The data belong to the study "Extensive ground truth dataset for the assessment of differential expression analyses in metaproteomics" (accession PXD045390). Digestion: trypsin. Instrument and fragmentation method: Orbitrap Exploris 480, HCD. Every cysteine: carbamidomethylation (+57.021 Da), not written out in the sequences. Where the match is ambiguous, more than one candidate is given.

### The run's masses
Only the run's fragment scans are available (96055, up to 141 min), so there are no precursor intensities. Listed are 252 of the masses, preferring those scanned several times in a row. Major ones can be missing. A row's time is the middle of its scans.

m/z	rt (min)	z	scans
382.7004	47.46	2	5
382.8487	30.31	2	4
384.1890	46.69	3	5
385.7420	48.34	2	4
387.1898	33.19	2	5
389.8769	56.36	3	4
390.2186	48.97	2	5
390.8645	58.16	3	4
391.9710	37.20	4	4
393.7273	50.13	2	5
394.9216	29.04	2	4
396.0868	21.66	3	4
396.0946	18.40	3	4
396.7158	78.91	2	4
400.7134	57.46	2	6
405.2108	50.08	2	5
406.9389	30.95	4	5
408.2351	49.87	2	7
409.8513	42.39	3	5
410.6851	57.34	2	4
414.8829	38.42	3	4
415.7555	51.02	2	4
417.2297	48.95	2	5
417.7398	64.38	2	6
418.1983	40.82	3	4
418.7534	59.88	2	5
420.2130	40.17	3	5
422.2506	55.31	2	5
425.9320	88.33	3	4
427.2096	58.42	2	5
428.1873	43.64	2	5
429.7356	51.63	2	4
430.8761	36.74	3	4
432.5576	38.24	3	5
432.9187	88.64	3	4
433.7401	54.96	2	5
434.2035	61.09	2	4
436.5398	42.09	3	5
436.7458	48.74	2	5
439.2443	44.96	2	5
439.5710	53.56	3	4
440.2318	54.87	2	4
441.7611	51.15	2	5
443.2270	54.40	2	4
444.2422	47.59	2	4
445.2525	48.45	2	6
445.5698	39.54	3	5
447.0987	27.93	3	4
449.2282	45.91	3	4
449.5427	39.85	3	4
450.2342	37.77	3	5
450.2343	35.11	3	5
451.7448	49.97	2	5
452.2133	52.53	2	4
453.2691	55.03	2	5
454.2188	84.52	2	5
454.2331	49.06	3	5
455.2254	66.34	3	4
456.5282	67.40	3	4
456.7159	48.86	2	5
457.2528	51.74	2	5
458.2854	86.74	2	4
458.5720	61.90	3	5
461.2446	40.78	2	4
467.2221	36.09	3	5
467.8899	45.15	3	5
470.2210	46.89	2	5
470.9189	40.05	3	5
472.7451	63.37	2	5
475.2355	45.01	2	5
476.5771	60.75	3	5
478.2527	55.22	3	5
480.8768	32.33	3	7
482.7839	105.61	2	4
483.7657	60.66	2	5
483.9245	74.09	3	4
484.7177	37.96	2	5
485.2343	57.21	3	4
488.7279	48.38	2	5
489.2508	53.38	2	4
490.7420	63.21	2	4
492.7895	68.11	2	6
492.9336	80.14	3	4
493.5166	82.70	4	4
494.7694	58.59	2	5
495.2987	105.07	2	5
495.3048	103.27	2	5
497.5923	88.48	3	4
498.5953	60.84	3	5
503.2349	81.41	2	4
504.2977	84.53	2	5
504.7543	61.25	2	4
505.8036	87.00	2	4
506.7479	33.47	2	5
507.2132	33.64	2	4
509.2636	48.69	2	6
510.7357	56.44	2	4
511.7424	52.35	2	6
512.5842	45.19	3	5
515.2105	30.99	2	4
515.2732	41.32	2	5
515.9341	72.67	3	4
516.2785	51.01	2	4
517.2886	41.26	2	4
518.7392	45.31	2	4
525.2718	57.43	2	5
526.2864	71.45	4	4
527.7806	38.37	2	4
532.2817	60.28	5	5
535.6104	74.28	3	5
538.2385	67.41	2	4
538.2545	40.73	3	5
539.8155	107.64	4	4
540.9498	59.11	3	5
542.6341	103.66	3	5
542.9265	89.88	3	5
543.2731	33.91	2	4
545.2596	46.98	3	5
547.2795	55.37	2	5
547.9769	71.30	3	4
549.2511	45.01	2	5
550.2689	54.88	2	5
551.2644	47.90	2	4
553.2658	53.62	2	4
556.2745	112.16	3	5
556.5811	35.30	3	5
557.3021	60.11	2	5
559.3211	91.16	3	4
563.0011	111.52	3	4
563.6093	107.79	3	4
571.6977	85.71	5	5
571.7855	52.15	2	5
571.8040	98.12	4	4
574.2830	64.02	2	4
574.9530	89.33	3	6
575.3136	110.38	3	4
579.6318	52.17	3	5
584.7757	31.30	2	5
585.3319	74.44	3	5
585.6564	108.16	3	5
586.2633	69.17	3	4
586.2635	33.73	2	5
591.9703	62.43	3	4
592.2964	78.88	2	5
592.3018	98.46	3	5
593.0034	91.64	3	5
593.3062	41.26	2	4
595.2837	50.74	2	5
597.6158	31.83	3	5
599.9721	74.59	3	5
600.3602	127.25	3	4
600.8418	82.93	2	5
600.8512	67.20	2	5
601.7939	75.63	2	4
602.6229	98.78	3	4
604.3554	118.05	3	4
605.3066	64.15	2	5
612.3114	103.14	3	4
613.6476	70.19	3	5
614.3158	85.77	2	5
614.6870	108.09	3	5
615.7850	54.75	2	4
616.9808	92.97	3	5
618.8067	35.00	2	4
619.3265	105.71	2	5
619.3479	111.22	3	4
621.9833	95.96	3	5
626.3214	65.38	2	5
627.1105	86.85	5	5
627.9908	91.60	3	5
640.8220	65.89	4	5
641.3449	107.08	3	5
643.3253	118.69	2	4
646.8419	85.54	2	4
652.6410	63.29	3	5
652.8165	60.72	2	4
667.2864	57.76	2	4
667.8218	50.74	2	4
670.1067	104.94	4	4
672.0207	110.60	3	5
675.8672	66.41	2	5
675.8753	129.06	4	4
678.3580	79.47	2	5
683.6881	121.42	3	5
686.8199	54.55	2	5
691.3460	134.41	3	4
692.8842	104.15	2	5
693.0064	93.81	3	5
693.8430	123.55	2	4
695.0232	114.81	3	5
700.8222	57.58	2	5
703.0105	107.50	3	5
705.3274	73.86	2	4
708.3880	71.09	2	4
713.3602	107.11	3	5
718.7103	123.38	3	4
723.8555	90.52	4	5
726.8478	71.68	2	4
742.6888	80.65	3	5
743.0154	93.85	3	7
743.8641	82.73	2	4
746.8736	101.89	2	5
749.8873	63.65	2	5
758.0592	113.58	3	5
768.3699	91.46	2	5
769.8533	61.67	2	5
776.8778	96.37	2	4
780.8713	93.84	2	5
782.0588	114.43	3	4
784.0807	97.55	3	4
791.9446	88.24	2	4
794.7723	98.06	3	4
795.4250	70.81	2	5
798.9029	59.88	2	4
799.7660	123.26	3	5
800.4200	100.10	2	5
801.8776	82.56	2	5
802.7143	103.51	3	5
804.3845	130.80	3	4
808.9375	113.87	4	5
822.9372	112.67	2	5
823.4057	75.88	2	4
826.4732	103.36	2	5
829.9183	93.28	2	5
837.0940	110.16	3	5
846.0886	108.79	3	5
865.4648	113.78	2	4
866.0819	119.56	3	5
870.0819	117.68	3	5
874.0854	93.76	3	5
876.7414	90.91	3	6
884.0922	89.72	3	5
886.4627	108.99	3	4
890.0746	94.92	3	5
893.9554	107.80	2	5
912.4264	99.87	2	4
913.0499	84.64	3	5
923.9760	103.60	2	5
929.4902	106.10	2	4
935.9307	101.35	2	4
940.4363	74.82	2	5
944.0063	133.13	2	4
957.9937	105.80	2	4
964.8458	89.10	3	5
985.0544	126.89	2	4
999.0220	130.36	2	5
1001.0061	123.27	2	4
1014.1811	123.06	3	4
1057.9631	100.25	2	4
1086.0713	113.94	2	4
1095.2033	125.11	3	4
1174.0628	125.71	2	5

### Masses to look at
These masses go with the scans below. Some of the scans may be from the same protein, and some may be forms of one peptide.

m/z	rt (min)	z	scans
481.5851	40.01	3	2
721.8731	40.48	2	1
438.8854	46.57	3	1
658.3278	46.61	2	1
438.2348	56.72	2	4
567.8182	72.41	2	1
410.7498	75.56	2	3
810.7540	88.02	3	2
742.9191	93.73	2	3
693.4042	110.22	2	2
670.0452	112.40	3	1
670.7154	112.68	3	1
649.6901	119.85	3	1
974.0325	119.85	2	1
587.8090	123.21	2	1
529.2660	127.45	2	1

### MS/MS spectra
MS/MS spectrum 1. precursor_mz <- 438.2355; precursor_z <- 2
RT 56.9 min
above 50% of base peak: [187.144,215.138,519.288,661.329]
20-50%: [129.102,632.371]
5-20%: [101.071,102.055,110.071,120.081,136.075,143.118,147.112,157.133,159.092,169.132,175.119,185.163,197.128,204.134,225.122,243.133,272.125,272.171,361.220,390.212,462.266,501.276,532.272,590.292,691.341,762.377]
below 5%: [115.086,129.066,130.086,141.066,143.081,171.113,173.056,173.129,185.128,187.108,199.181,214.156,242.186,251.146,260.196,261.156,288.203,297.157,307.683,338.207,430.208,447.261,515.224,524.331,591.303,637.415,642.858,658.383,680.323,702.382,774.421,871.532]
Suggested sequence: TLAAEWGK
Posterior probability: 99%
From: Short-chain dehydrogenase/oxidoreductase (RL1748, Q1MIG7, Rhizobium johnstonii)
Assigned peaks:
ion	m/z
a2	187.144
y6	661.329
b2	215.138
y1-18	129.102
y3	390.212
b2-18	197.128
int. LA-28	157.133
y5	590.292
y1	147.112
imm. W	159.092
imm. E	102.055
y2	204.134
int. AAE	272.125
int. AA	143.081
int. LA	185.128
y1-17	130.086
y2-17	187.108
int. AA-28	115.086

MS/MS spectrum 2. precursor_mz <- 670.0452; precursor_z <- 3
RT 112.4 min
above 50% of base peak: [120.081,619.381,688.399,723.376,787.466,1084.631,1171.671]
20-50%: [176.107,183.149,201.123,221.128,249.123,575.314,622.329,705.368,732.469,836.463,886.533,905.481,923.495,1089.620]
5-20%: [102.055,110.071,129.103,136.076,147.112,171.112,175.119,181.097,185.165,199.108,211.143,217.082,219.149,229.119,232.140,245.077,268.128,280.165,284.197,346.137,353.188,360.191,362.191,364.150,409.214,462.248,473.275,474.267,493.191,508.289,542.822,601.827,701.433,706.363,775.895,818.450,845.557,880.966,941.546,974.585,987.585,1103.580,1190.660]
Suggested sequence: HGITVNTISPTVVLTELGR with an M+1 precursor
Posterior probability: 99%
From: Short-chain dehydrogenase/oxidoreductase (RL1748, Q1MIG7, Rhizobium johnstonii)
Assigned peaks:
ion	m/z
y6	688.399
y10	1084.631
y7	787.466
y11	1171.671
b7	723.376
y5	575.314
b9	923.495
b7-18	705.368
b8	836.463
y8	886.533
b6	622.329
b9-18	905.481
int. TV	201.123
int. GI	171.112
b7^2	362.191
y9	987.585
b5	508.289
b4	409.214
y1	175.119
y4	474.267
b9^2	462.248
b7-18^2	353.188
int. PT	199.108
int. PT-18	181.097
b8-18	818.450
y2	232.140
y10^2	542.822
b11-18	1103.580
imm. H	110.071
b12-18^2	601.827
imm. E	102.055

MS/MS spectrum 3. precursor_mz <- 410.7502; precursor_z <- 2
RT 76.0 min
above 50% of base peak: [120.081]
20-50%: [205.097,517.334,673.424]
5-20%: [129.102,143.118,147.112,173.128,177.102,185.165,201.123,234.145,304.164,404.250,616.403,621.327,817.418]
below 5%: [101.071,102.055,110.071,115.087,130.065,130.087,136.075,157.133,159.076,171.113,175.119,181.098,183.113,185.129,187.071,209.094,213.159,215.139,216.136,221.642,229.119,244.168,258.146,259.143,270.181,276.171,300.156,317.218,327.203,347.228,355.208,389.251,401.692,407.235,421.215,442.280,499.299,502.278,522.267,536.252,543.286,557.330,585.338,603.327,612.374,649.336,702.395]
Suggested sequence: FGVIGLSK
Posterior probability: 99%
From: Short-chain dehydrogenase/oxidoreductase (RL1748, Q1MIG7, Rhizobium johnstonii)
Assigned peaks:
ion	m/z
imm. F	120.081
y7	673.424
y5	517.334
b2	205.097
y4	404.250
y6	616.403
int. LS-28	173.128
y2	234.145
y1-18	129.102
int. LS	201.123
a2	177.102
b3	304.164
int. IG-28	143.118
y1	147.112
int. VI-28	185.165
y1-17	130.087
int. GVIG	327.203
int. LS-18	183.113
int. IG	171.113
y3	347.228
y2-18	216.136
int. VI	213.159
int. GVI	270.181
int. GLS	258.146
a3	276.171
Likely co-fragmented peptide: LDALDVTFHAK/3 at m/z 410.56, with b2 229.119, b3 300.156, y3 355.208, y4 502.278, y5 603.327, y6 702.395, y7 817.418

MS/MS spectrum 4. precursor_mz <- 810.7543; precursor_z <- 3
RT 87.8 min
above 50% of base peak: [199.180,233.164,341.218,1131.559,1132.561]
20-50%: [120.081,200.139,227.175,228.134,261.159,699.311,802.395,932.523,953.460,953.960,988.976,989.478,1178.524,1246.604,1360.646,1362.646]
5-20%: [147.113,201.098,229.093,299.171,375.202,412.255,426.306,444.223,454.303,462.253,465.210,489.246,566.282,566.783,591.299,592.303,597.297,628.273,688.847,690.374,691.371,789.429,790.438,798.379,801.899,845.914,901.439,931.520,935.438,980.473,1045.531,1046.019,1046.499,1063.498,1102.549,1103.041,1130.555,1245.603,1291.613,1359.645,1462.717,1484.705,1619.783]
Suggested sequence: IINIASQAGTVAIDQHVAYCASK
Posterior probability: 99%
From: Short-chain dehydrogenase/oxidoreductase (RL1748, Q1MIG7, Rhizobium johnstonii)
Assigned peaks:
ion	m/z
b3	341.218
a2	199.180
y19^2+i	989.478
b2	227.175
y18^2+i	953.960
y12	1362.646
y19^2	988.976
y18^2	953.460
y10	1178.524
y6	699.311
y16^2	845.914
y11	1291.613
y1	147.113
int. NIA	299.171
a4	426.306
int. INIA	412.255
y21^2	1102.549
b4	454.303
y4	465.210
y8	935.438
y9	1063.498
y19-17^2	980.473
y5	628.273
y7	798.379
y15	1619.783
Likely co-fragmented peptide: FINNPDEVVEDTVK/2 at m/z 809.90, with b2 261.159, b3 375.202, y4 462.253, b4 489.246, y5 591.299, y7 789.429, y10 1130.555

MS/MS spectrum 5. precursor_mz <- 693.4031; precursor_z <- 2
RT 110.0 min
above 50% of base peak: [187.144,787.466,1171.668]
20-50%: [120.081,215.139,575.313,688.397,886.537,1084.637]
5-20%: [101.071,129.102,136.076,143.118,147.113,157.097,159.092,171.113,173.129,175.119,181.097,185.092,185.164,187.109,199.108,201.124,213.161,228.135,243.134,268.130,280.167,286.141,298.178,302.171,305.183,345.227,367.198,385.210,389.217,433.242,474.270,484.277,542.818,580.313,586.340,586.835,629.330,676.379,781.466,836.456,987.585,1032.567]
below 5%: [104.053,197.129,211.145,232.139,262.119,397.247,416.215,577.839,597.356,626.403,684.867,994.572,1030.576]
Suggested sequence: TISPTVVLTELGR
Posterior probability: 99%
From: Short-chain dehydrogenase/oxidoreductase (RL1748, Q1MIG7, Rhizobium johnstonii)
Assigned peaks:
ion	m/z
a2	187.144
y11	1171.668
y7	787.466
b2	215.139
y10	1084.637
y6	688.397
y5	575.313
y8	886.537
y9	987.585
b3	302.171
y10^2	542.818
int. VL-28	185.164
int. PT	199.108
y1	175.119
int. LG	171.113
int. SP	185.092
int. IS	201.124
int. VL	213.161
int. SPT-18	268.130
int. SPT	286.141
int. ISP-18	280.167
y3	345.227
int. SPTV	385.210
int. LG-28	143.118
int. EL	243.134
y4	474.270
y11^2	586.340
int. SP-28	157.097
int. ISP	298.178
int. IS-28	173.129
int. PT-18	181.097
b2-18	197.129
y2	232.139
int. PTVV	397.247

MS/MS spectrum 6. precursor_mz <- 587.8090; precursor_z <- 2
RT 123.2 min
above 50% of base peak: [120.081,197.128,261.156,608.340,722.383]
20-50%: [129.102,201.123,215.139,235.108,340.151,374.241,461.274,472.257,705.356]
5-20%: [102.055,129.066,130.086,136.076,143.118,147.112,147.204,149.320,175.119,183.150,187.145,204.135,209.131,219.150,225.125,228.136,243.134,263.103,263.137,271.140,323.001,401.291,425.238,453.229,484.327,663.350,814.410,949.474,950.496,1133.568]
Suggested sequence: [Gln->pyro-Glu]-QIDLNFSLGGK
Posterior probability: 99%
From: Short-chain dehydrogenase/oxidoreductase (RL1748, Q1MIG7, Rhizobium johnstonii)
Assigned peaks:
ion	m/z
y7	722.383
imm. F	120.081
a2	197.128
y3	261.156
y6	608.340
y5	461.274
int. SL	201.123
y1-18	129.102
b3	340.151
int. FS	235.108
y4	374.241
y7-17	705.356
y1-17	130.086
a4	425.238
y1	147.112
b2	225.125
b4	453.229
y9	950.496
y2	204.135
int. LN	228.136

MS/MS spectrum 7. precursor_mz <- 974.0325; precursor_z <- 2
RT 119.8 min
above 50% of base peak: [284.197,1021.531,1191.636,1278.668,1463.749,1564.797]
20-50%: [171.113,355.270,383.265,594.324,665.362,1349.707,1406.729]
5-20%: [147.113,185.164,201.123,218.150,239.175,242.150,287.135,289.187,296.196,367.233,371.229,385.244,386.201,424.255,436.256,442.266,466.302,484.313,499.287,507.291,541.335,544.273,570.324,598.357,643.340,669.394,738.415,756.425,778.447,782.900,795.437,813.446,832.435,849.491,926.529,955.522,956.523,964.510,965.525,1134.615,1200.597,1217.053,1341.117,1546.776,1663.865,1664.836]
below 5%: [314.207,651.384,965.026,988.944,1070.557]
Suggested sequence: VALVTGGASGIGDAIASAFAAK
Posterior probability: 99%
From: Short-chain dehydrogenase/oxidoreductase (RL1748, Q1MIG7, Rhizobium johnstonii)
Assigned peaks:
ion	m/z
b3	284.197
y18	1564.797
y11	1021.531
y17	1463.749
y14	1278.668
y13	1191.636
y16	1406.729
b2	171.113
y7	665.362
b4	383.265
a4	355.270
y6	594.324
y15	1349.707
y12	1134.615
y9	849.491
y4	436.256
b8	669.394
y10	964.510
int. ALVT	385.244
y3	289.187
b5-18	466.302
b5	484.313
y8	778.447
y5	507.291
y19	1663.865
b9	756.425
b7	598.357
y2	218.150
precursor-17^2	965.525
y2-17	201.123
b10	813.446
b11	926.529
b6	541.335
b9-18	738.415
y18^2	782.900
b10-18	795.437
y1	147.113
int. LVTG	371.229
y18-18	1546.776
int. LVT-18	296.196
int. TGGA	287.135
y19^2	832.435
precursor-18^2	965.026
int. LVT	314.207
b8-18	651.384

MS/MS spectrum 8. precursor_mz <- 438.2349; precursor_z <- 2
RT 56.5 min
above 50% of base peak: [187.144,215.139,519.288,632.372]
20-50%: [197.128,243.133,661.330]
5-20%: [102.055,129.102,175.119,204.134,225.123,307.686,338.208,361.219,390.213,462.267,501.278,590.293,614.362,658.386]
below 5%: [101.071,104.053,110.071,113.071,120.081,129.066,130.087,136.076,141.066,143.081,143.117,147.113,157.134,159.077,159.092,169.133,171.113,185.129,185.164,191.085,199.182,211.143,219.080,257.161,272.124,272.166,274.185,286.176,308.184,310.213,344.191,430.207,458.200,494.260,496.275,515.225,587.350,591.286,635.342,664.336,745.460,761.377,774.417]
The same precursor as scan 1 and at about the same time. Recurring here: that scan's b2, y1, y2, y3, y5 and y6.
Suggested sequence: TLAAEWGK
Posterior probability: 99%
From: Short-chain dehydrogenase/oxidoreductase (RL1748, Q1MIG7, Rhizobium johnstonii)
Assigned peaks:
ion	m/z
b2	215.139
a2	187.144
y6	661.330
b2-18	197.128
y3	390.213
y5	590.293
y1-18	129.102
imm. E	102.055
y2	204.134
int. AA	143.081
imm. W	159.092
int. AAE	272.124
int. LA-28	157.134
y1	147.113
y7	774.417
b3	286.176
y1-17	130.087
int. LA	185.129
int. AAEW	458.200

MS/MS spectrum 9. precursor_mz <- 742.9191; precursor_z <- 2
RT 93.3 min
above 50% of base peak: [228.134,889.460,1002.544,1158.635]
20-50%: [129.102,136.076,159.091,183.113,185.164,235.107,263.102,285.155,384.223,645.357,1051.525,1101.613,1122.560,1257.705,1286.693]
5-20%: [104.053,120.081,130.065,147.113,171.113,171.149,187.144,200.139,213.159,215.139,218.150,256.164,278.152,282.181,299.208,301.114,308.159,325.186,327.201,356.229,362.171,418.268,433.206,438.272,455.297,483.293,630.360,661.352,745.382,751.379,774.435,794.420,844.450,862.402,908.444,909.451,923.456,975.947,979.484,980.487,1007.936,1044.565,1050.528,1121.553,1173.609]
Suggested sequence: GAVVGVIDINETVAK
Posterior probability: 99%
From: Short-chain dehydrogenase/oxidoreductase (RL1748, Q1MIG7, Rhizobium johnstonii)
Assigned peaks:
ion	m/z
y11	1158.635
b3	228.134
y9	1002.544
y8	889.460
y1-18	129.102
b5	384.223
int. VI-28	185.164
y12	1257.705
y10	1101.613
y7	774.435
a3	200.139
b6	483.293
y6	661.352
y1	147.113
a6	455.297
a5	356.229
b4	327.201
y3-18	299.208
int. VI	213.159
int. VVG	256.164
y2	218.150
y4	418.268
int. AV	171.113
Likely co-fragmented peptide: DFVAAADYLNQQK/2 at m/z 741.86, with b2 263.102, b3 362.171, b4 433.206, y5 630.360, y7 908.444, y8 979.484, y10 1121.553

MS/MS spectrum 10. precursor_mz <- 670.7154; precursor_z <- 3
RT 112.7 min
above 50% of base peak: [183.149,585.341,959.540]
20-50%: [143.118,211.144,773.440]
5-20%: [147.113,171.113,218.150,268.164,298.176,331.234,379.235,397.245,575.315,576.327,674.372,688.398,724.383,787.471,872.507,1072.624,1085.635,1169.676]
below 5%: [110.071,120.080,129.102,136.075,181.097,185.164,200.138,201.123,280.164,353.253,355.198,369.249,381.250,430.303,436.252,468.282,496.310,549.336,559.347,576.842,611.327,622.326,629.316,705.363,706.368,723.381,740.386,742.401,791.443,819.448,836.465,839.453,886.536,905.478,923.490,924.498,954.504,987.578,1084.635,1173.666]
Suggested sequence: HGITVNTISPTVVLTELGR with an M+3 precursor
Posterior probability: 90%
From: Short-chain dehydrogenase/oxidoreductase (RL1748, Q1MIG7, Rhizobium johnstonii)
Assigned peaks:
ion	m/z
y10+i	1085.635
y5	575.315
y6	688.398
y7	787.471
b7+i	724.383
b7	723.381
y10	1084.635
b9+i	924.498
b7-18+i	706.368
b8	836.465
y8	886.536
b9	923.490
b7-18	705.363
b6	622.326
y15-17^2	791.443
y9	987.578
b9-18	905.478
imm. H	110.071
b8-17	819.448

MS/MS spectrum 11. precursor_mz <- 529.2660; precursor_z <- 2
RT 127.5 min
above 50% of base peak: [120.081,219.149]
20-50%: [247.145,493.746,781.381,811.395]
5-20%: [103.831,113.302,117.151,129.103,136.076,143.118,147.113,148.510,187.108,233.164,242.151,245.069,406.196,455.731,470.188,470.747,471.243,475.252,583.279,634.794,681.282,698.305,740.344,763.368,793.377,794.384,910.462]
Suggested sequence: no peptide assigned

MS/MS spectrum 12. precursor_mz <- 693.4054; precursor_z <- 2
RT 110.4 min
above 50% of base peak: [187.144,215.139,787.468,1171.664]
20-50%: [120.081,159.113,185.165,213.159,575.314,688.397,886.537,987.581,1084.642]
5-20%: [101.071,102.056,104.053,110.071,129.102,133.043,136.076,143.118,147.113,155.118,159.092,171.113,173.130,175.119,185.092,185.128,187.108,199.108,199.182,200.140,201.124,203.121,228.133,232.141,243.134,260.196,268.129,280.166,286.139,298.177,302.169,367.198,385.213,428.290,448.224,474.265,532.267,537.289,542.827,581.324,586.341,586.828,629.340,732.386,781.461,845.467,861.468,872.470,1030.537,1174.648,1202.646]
Same precursor as scan 5 and at about the same time. Recurring here: that scan's y6, y7, y8, y9, y10, y10^2, y11 and y11^2.
Suggested sequence: TISPTVVLTELGR
Posterior probability: 99%
From: Short-chain dehydrogenase/oxidoreductase (RL1748, Q1MIG7, Rhizobium johnstonii)
Assigned peaks:
ion	m/z
a2	187.144
y11	1171.664
y7	787.468
b2	215.139
y6	688.397
y10	1084.642
y5	575.314
y8	886.537
int. VL	213.159
int. VL-28	185.165
y9	987.581
int. IS	201.124
y10^2	542.827
int. LG	171.113
y1	175.119
b3	302.169
int. PT	199.108
int. SPT	286.139
int. SP	185.092
int. LG-28	143.118
y4	474.265
int. SPT-18	268.129
int. ISP-18	280.166
int. ISP	298.177
int. EL	243.134
y2	232.141
imm. E	102.056
y11^2	586.341
int. IS-28	173.130
b6-18	581.324

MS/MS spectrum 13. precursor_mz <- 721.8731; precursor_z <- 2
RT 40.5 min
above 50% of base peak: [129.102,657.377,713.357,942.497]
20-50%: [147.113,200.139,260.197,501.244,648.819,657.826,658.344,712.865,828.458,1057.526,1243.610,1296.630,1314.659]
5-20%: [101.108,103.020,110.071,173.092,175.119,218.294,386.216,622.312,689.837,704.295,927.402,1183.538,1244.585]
Suggested sequence: KAWDNPRGEELK
Posterior probability: 99%
From: Short-chain dehydrogenase/oxidoreductase (RL1748, Q1MIG7, Rhizobium johnstonii)
Assigned peaks:
ion	m/z
y1-18	129.102
y8	942.497
precursor-17^2	713.357
b4	501.244
y2	260.197
y10	1243.610
b11^2	648.819
y11	1314.659
y11^2	657.826
y1	147.113
y9	1057.526
b2	200.139
y7	828.458
precursor-18^2	712.865
b11	1296.630
b10	1183.538
a1	101.108
y10^2	622.312
b3	386.216

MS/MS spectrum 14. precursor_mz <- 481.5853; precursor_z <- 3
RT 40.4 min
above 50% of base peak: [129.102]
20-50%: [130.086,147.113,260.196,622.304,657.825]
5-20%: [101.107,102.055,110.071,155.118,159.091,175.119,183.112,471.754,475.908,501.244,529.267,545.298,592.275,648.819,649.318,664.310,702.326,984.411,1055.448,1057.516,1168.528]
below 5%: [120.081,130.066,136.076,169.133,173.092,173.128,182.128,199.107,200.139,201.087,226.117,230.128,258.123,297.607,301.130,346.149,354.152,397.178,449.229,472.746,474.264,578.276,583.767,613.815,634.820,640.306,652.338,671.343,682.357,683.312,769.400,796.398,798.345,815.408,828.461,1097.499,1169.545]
The same neutral mass as scan 13, at another charge and at about the same time. Shared peaks include scan 13's b2, b4, b11^2, y1, y2, y7, y10^2 and y11^2.
Suggested sequence: KAWDNPRGEELK
Posterior probability: 99%
From: Short-chain dehydrogenase/oxidoreductase (RL1748, Q1MIG7, Rhizobium johnstonii)
Assigned peaks:
ion	m/z
y1-18	129.102
y11^2	657.825
y1	147.113
y2	260.196
y10^2	622.304
y1-17	130.086
b10^2	592.275
y8^2	471.754
b11^2+i	649.318
imm. W	159.091
y9^2	529.267
a1	101.107
b4	501.244
imm. E	102.055
b2-17	183.112
b11^2	648.819
precursor-17^3	475.908
b2	200.139
int. AW	258.123
b10-17^2	583.767
int. AW-28	230.128
b11-17^2	640.306
y7	828.461
b2-18	182.128

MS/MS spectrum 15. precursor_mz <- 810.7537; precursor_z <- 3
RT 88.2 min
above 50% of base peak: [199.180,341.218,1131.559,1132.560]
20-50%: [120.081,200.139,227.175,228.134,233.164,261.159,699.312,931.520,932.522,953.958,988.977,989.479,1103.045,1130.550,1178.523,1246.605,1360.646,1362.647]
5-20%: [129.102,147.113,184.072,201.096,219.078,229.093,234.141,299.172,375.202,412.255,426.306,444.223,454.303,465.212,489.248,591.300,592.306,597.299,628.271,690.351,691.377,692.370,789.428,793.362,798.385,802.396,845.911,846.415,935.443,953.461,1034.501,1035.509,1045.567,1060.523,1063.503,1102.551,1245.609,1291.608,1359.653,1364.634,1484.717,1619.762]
Same precursor as scan 4 and at about the same time. Shared peaks include that scan's y10, y11, y12, y15, y16^2, y18^2, y19^2 and y21^2.
Suggested sequence: IINIASQAGTVAIDQHVAYCASK
Posterior probability: 99%
From: Short-chain dehydrogenase/oxidoreductase (RL1748, Q1MIG7, Rhizobium johnstonii)
Assigned peaks:
ion	m/z
b3	341.218
a2	199.180
y19^2+i	989.479
b2	227.175
y12	1362.647
y18^2+i	953.958
y10	1178.523
y19^2	988.977
y6	699.312
y21^2+i	1103.045
y1	147.113
y16^2+i	846.415
y18^2	953.461
y9	1063.503
y11	1291.608
a4	426.306
y4	465.212
int. INIA	412.255
int. NIA	299.172
y16^2	845.911
b4	454.303
y7	798.385
y8	935.443
y5	628.271
y1-18	129.102
y15	1619.762
y21^2	1102.551
y2	234.141
Likely co-fragmented peptide: FINNPDEVVEDTVK/2 at m/z 809.90, with b2 261.159, b3 375.202, b4 489.248, y5 591.300, y10 1130.550

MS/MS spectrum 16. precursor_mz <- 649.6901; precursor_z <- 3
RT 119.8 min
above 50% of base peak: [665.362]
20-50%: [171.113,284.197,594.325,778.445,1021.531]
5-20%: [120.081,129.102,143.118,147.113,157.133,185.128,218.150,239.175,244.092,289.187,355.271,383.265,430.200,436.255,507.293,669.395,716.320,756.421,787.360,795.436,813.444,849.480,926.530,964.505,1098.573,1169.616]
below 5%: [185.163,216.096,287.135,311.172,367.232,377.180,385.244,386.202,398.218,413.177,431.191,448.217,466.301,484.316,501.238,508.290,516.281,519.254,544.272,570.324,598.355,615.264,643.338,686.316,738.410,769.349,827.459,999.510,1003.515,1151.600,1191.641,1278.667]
The same neutral mass as scan 7, at another charge and at about the same time. Recurring here: that scan's y6, y7, y8, y9, y10, y11, y13 and y14.
Suggested sequence: VALVTGGASGIGDAIASAFAAK
Posterior probability: 99%
From: Short-chain dehydrogenase/oxidoreductase (RL1748, Q1MIG7, Rhizobium johnstonii)
Assigned peaks:
ion	m/z
y7	665.362
y8	778.445
y11	1021.531
y6	594.325
b3	284.197
b2	171.113
b10	813.444
a2	143.118
b10-18	795.436
b4	383.265
y9	849.480
y3	289.187
b14	1169.616
y5	507.293
y4	436.255
a4	355.271
y2	218.150
y10	964.505
b13	1098.573
int. AL-28	157.133
b8	669.395
int. AL	185.128
int. GDA	244.092
b9	756.421
y1	147.113
b11	926.530
imm. F	120.081
y1-18	129.102
b5	484.316
b5-18	466.301
b7	598.355
int. TGG	216.096
y13	1191.641
b9-18	738.410
int. ASAF	377.180
y14	1278.667
int. ALVT	385.244
b14-18	1151.600
int. TGGA	287.135
y11-18	1003.515

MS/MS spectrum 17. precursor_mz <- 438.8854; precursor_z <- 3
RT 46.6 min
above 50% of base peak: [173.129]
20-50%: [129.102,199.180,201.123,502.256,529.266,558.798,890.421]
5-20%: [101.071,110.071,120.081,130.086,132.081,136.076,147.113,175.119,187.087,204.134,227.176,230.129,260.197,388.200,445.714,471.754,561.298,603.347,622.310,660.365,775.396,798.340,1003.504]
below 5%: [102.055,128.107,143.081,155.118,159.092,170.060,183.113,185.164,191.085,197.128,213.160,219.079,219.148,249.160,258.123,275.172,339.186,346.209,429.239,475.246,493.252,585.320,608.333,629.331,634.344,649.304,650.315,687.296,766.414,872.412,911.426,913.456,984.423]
Against scan 13, the neutral mass is about 128.10 Da lighter. The peaks in common include scan 13's y1, y2 and y10^2. Moved by the same mass: scan 13's b3 to 258.123 (b2 here).
Suggested sequence: AWDNPRGEELK
Posterior probability: 90%
From: Short-chain dehydrogenase/oxidoreductase (RL1748, Q1MIG7, Rhizobium johnstonii)
Assigned peaks:
ion	m/z
y1-18	129.102
y9^2	529.266
y1	147.113
y10^2	622.310
a2	230.129
y1-17	130.086
y2	260.197
y8^2	471.754
b2	258.123
imm. W	159.092
imm. E	102.055
Likely co-fragmented peptide: TVLLDGDKEAAGK/3 at m/z 439.57, with b2 201.123, y2 204.134, y3 275.172, y4 346.209, y6 603.347, y8 775.396, y9 890.421, y10 1003.504

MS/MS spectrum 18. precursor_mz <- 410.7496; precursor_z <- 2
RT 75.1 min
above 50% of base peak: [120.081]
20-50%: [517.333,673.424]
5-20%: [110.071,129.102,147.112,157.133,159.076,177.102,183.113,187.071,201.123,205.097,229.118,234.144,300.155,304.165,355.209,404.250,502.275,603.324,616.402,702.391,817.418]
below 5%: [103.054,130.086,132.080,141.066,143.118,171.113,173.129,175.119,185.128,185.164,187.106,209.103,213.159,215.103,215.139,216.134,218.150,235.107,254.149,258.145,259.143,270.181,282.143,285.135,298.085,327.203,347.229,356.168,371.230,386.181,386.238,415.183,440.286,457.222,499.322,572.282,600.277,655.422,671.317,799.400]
Same precursor as scan 3. The peaks in common include scan 3's b3, y1, y2, y3, y4, y5, y6 and y7.
Suggested sequence: FGVIGLSK
Posterior probability: 99%
From: Short-chain dehydrogenase/oxidoreductase (RL1748, Q1MIG7, Rhizobium johnstonii)
Assigned peaks:
ion	m/z
imm. F	120.081
y7	673.424
y5	517.333
y4	404.250
b2	205.097
y6	616.402
y2	234.144
int. LS	201.123
a2	177.102
b3	304.165
y1	147.112
y1-18	129.102
int. LS-18	183.113
int. VI-28	185.164
y1-17	130.086
y3	347.229
int. IG-28	143.118
y2-18	216.134
int. GVIG	327.203
int. LS-28	173.129
int. VI	213.159
int. IG	171.113
int. GVI	270.181
int. IGLS	371.230
y4-18	386.238
int. GLS	258.145
y5-18	499.322
Likely co-fragmented peptide: LDALDVTFHAK/3 at m/z 410.56, with y2 218.150, b2 229.118, b3 300.155, y3 355.209, y4 502.275, y5 603.324, y6 702.391, y7 817.418

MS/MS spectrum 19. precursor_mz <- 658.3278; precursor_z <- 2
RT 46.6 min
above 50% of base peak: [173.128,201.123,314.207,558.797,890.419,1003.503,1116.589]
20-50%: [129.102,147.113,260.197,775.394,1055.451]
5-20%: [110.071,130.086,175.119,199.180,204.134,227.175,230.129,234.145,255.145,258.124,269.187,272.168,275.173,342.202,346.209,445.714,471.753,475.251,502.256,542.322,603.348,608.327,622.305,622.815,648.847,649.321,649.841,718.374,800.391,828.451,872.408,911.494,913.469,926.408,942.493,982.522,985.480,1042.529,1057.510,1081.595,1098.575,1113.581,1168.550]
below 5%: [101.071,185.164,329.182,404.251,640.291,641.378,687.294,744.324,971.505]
Suggested sequence: AWDNPRGEELK with an M+1 precursor
Posterior probability: 99%
From: Short-chain dehydrogenase/oxidoreductase (RL1748, Q1MIG7, Rhizobium johnstonii)
Assigned peaks:
ion	m/z
y1	147.113
y1-18	129.102
b9	1055.451
y2	260.197
y9	1057.510
y1-17	130.086
b10	1168.550
b2	258.124
y7	828.451
y8^2	471.753
a2	230.129
y10^2	622.305
precursor-17^2	649.321
y8	942.493
b8	926.408

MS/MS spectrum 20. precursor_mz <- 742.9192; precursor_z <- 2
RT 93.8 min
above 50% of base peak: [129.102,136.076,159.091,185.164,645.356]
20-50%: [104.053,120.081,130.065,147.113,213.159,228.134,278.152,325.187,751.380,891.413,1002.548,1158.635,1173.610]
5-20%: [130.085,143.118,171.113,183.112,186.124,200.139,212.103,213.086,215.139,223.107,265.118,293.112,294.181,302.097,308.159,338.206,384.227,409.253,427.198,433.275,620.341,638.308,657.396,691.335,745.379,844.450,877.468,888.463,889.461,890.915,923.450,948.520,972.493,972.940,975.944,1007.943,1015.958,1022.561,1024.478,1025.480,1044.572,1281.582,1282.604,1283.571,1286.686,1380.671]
The same precursor as scan 9 and at about the same time. The peaks in common include scan 9's b3, b5, y1, y8, y9 and y11.
Suggested sequence: GAVVGVIDINETVAK
Posterior probability: 90%
From: Short-chain dehydrogenase/oxidoreductase (RL1748, Q1MIG7, Rhizobium johnstonii)
Assigned peaks:
ion	m/z
y1-18	129.102
b3	228.134
y1	147.113
y11	1158.635
y9	1002.548
y8	889.461
y1-17	130.085
a3	200.139
b5	384.227

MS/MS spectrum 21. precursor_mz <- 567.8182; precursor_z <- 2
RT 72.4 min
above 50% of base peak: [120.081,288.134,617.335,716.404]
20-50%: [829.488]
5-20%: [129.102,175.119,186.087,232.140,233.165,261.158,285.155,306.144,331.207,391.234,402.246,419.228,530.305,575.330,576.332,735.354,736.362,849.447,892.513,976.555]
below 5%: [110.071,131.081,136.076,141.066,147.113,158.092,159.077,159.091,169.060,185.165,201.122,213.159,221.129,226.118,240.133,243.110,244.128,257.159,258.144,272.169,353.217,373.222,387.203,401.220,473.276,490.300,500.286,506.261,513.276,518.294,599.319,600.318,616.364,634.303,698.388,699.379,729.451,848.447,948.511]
Suggested sequence: GTFLVSQAVGR
Posterior probability: 99%
From: Short-chain dehydrogenase/oxidoreductase (RL1748, Q1MIG7, Rhizobium johnstonii)
Assigned peaks:
ion	m/z
y6	617.335
y7	716.404
b3-18	288.134
imm. F	120.081
y8	829.488
b3	306.144
b4	419.228
y2	232.140
y4	402.246
int. FL	261.158
int. FL-28	233.165
y5	530.305
a4	391.234
y9	976.555
y1	175.119
y3	331.207
a5	490.300
int. LV-28	185.165
b5-18	500.286
b5	518.294
a2	131.081
b2	159.077
int. LV	213.159
b4-18	401.220
y5-17	513.276
y6-18	599.319
b2-18	141.066
y7-18	698.388
y7-17	699.379
y1-17	158.092

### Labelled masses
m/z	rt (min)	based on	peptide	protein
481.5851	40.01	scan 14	KAWDNPRGEELK	Short-chain dehydrogenase/oxidoreductase (Q1MIG7)
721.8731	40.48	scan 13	KAWDNPRGEELK	Short-chain dehydrogenase/oxidoreductase (Q1MIG7)
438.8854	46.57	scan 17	AWDNPRGEELK	Short-chain dehydrogenase/oxidoreductase (Q1MIG7)
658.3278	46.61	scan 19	AWDNPRGEELK with an M+1 precursor	Short-chain dehydrogenase/oxidoreductase (Q1MIG7)
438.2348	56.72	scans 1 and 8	TLAAEWGK	Short-chain dehydrogenase/oxidoreductase (Q1MIG7)
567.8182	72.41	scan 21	GTFLVSQAVGR	Short-chain dehydrogenase/oxidoreductase (Q1MIG7)
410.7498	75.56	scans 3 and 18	FGVIGLSK	Short-chain dehydrogenase/oxidoreductase (Q1MIG7)
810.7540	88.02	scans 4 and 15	IINIASQAGTVAIDQHVAYCASK	Short-chain dehydrogenase/oxidoreductase (Q1MIG7)
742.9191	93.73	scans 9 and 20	GAVVGVIDINETVAK	Short-chain dehydrogenase/oxidoreductase (Q1MIG7)
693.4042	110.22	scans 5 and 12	TISPTVVLTELGR	Short-chain dehydrogenase/oxidoreductase (Q1MIG7)
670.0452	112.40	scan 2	HGITVNTISPTVVLTELGR with an M+1 precursor	Short-chain dehydrogenase/oxidoreductase (Q1MIG7)
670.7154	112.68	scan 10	HGITVNTISPTVVLTELGR with an M+3 precursor	Short-chain dehydrogenase/oxidoreductase (Q1MIG7)
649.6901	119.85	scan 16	VALVTGGASGIGDAIASAFAAK	Short-chain dehydrogenase/oxidoreductase (Q1MIG7)
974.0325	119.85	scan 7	VALVTGGASGIGDAIASAFAAK	Short-chain dehydrogenase/oxidoreductase (Q1MIG7)
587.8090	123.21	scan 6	[Gln->pyro-Glu]-QIDLNFSLGGK	Short-chain dehydrogenase/oxidoreductase (Q1MIG7)
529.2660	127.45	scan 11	unassigned	-

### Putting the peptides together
- Scans 1, 2, 3, 4, 5, 6, 7, 8, 9, 10, 12, 13, 14, 15, 16, 17, 18, 19, 20 and 21: 11 peptides of Short-chain dehydrogenase/oxidoreductase (RL1748, Q1MIG7, Rhizobium johnstonii). These scans cover residues 6-53, 123-133 and 144-213 of its 256 residues.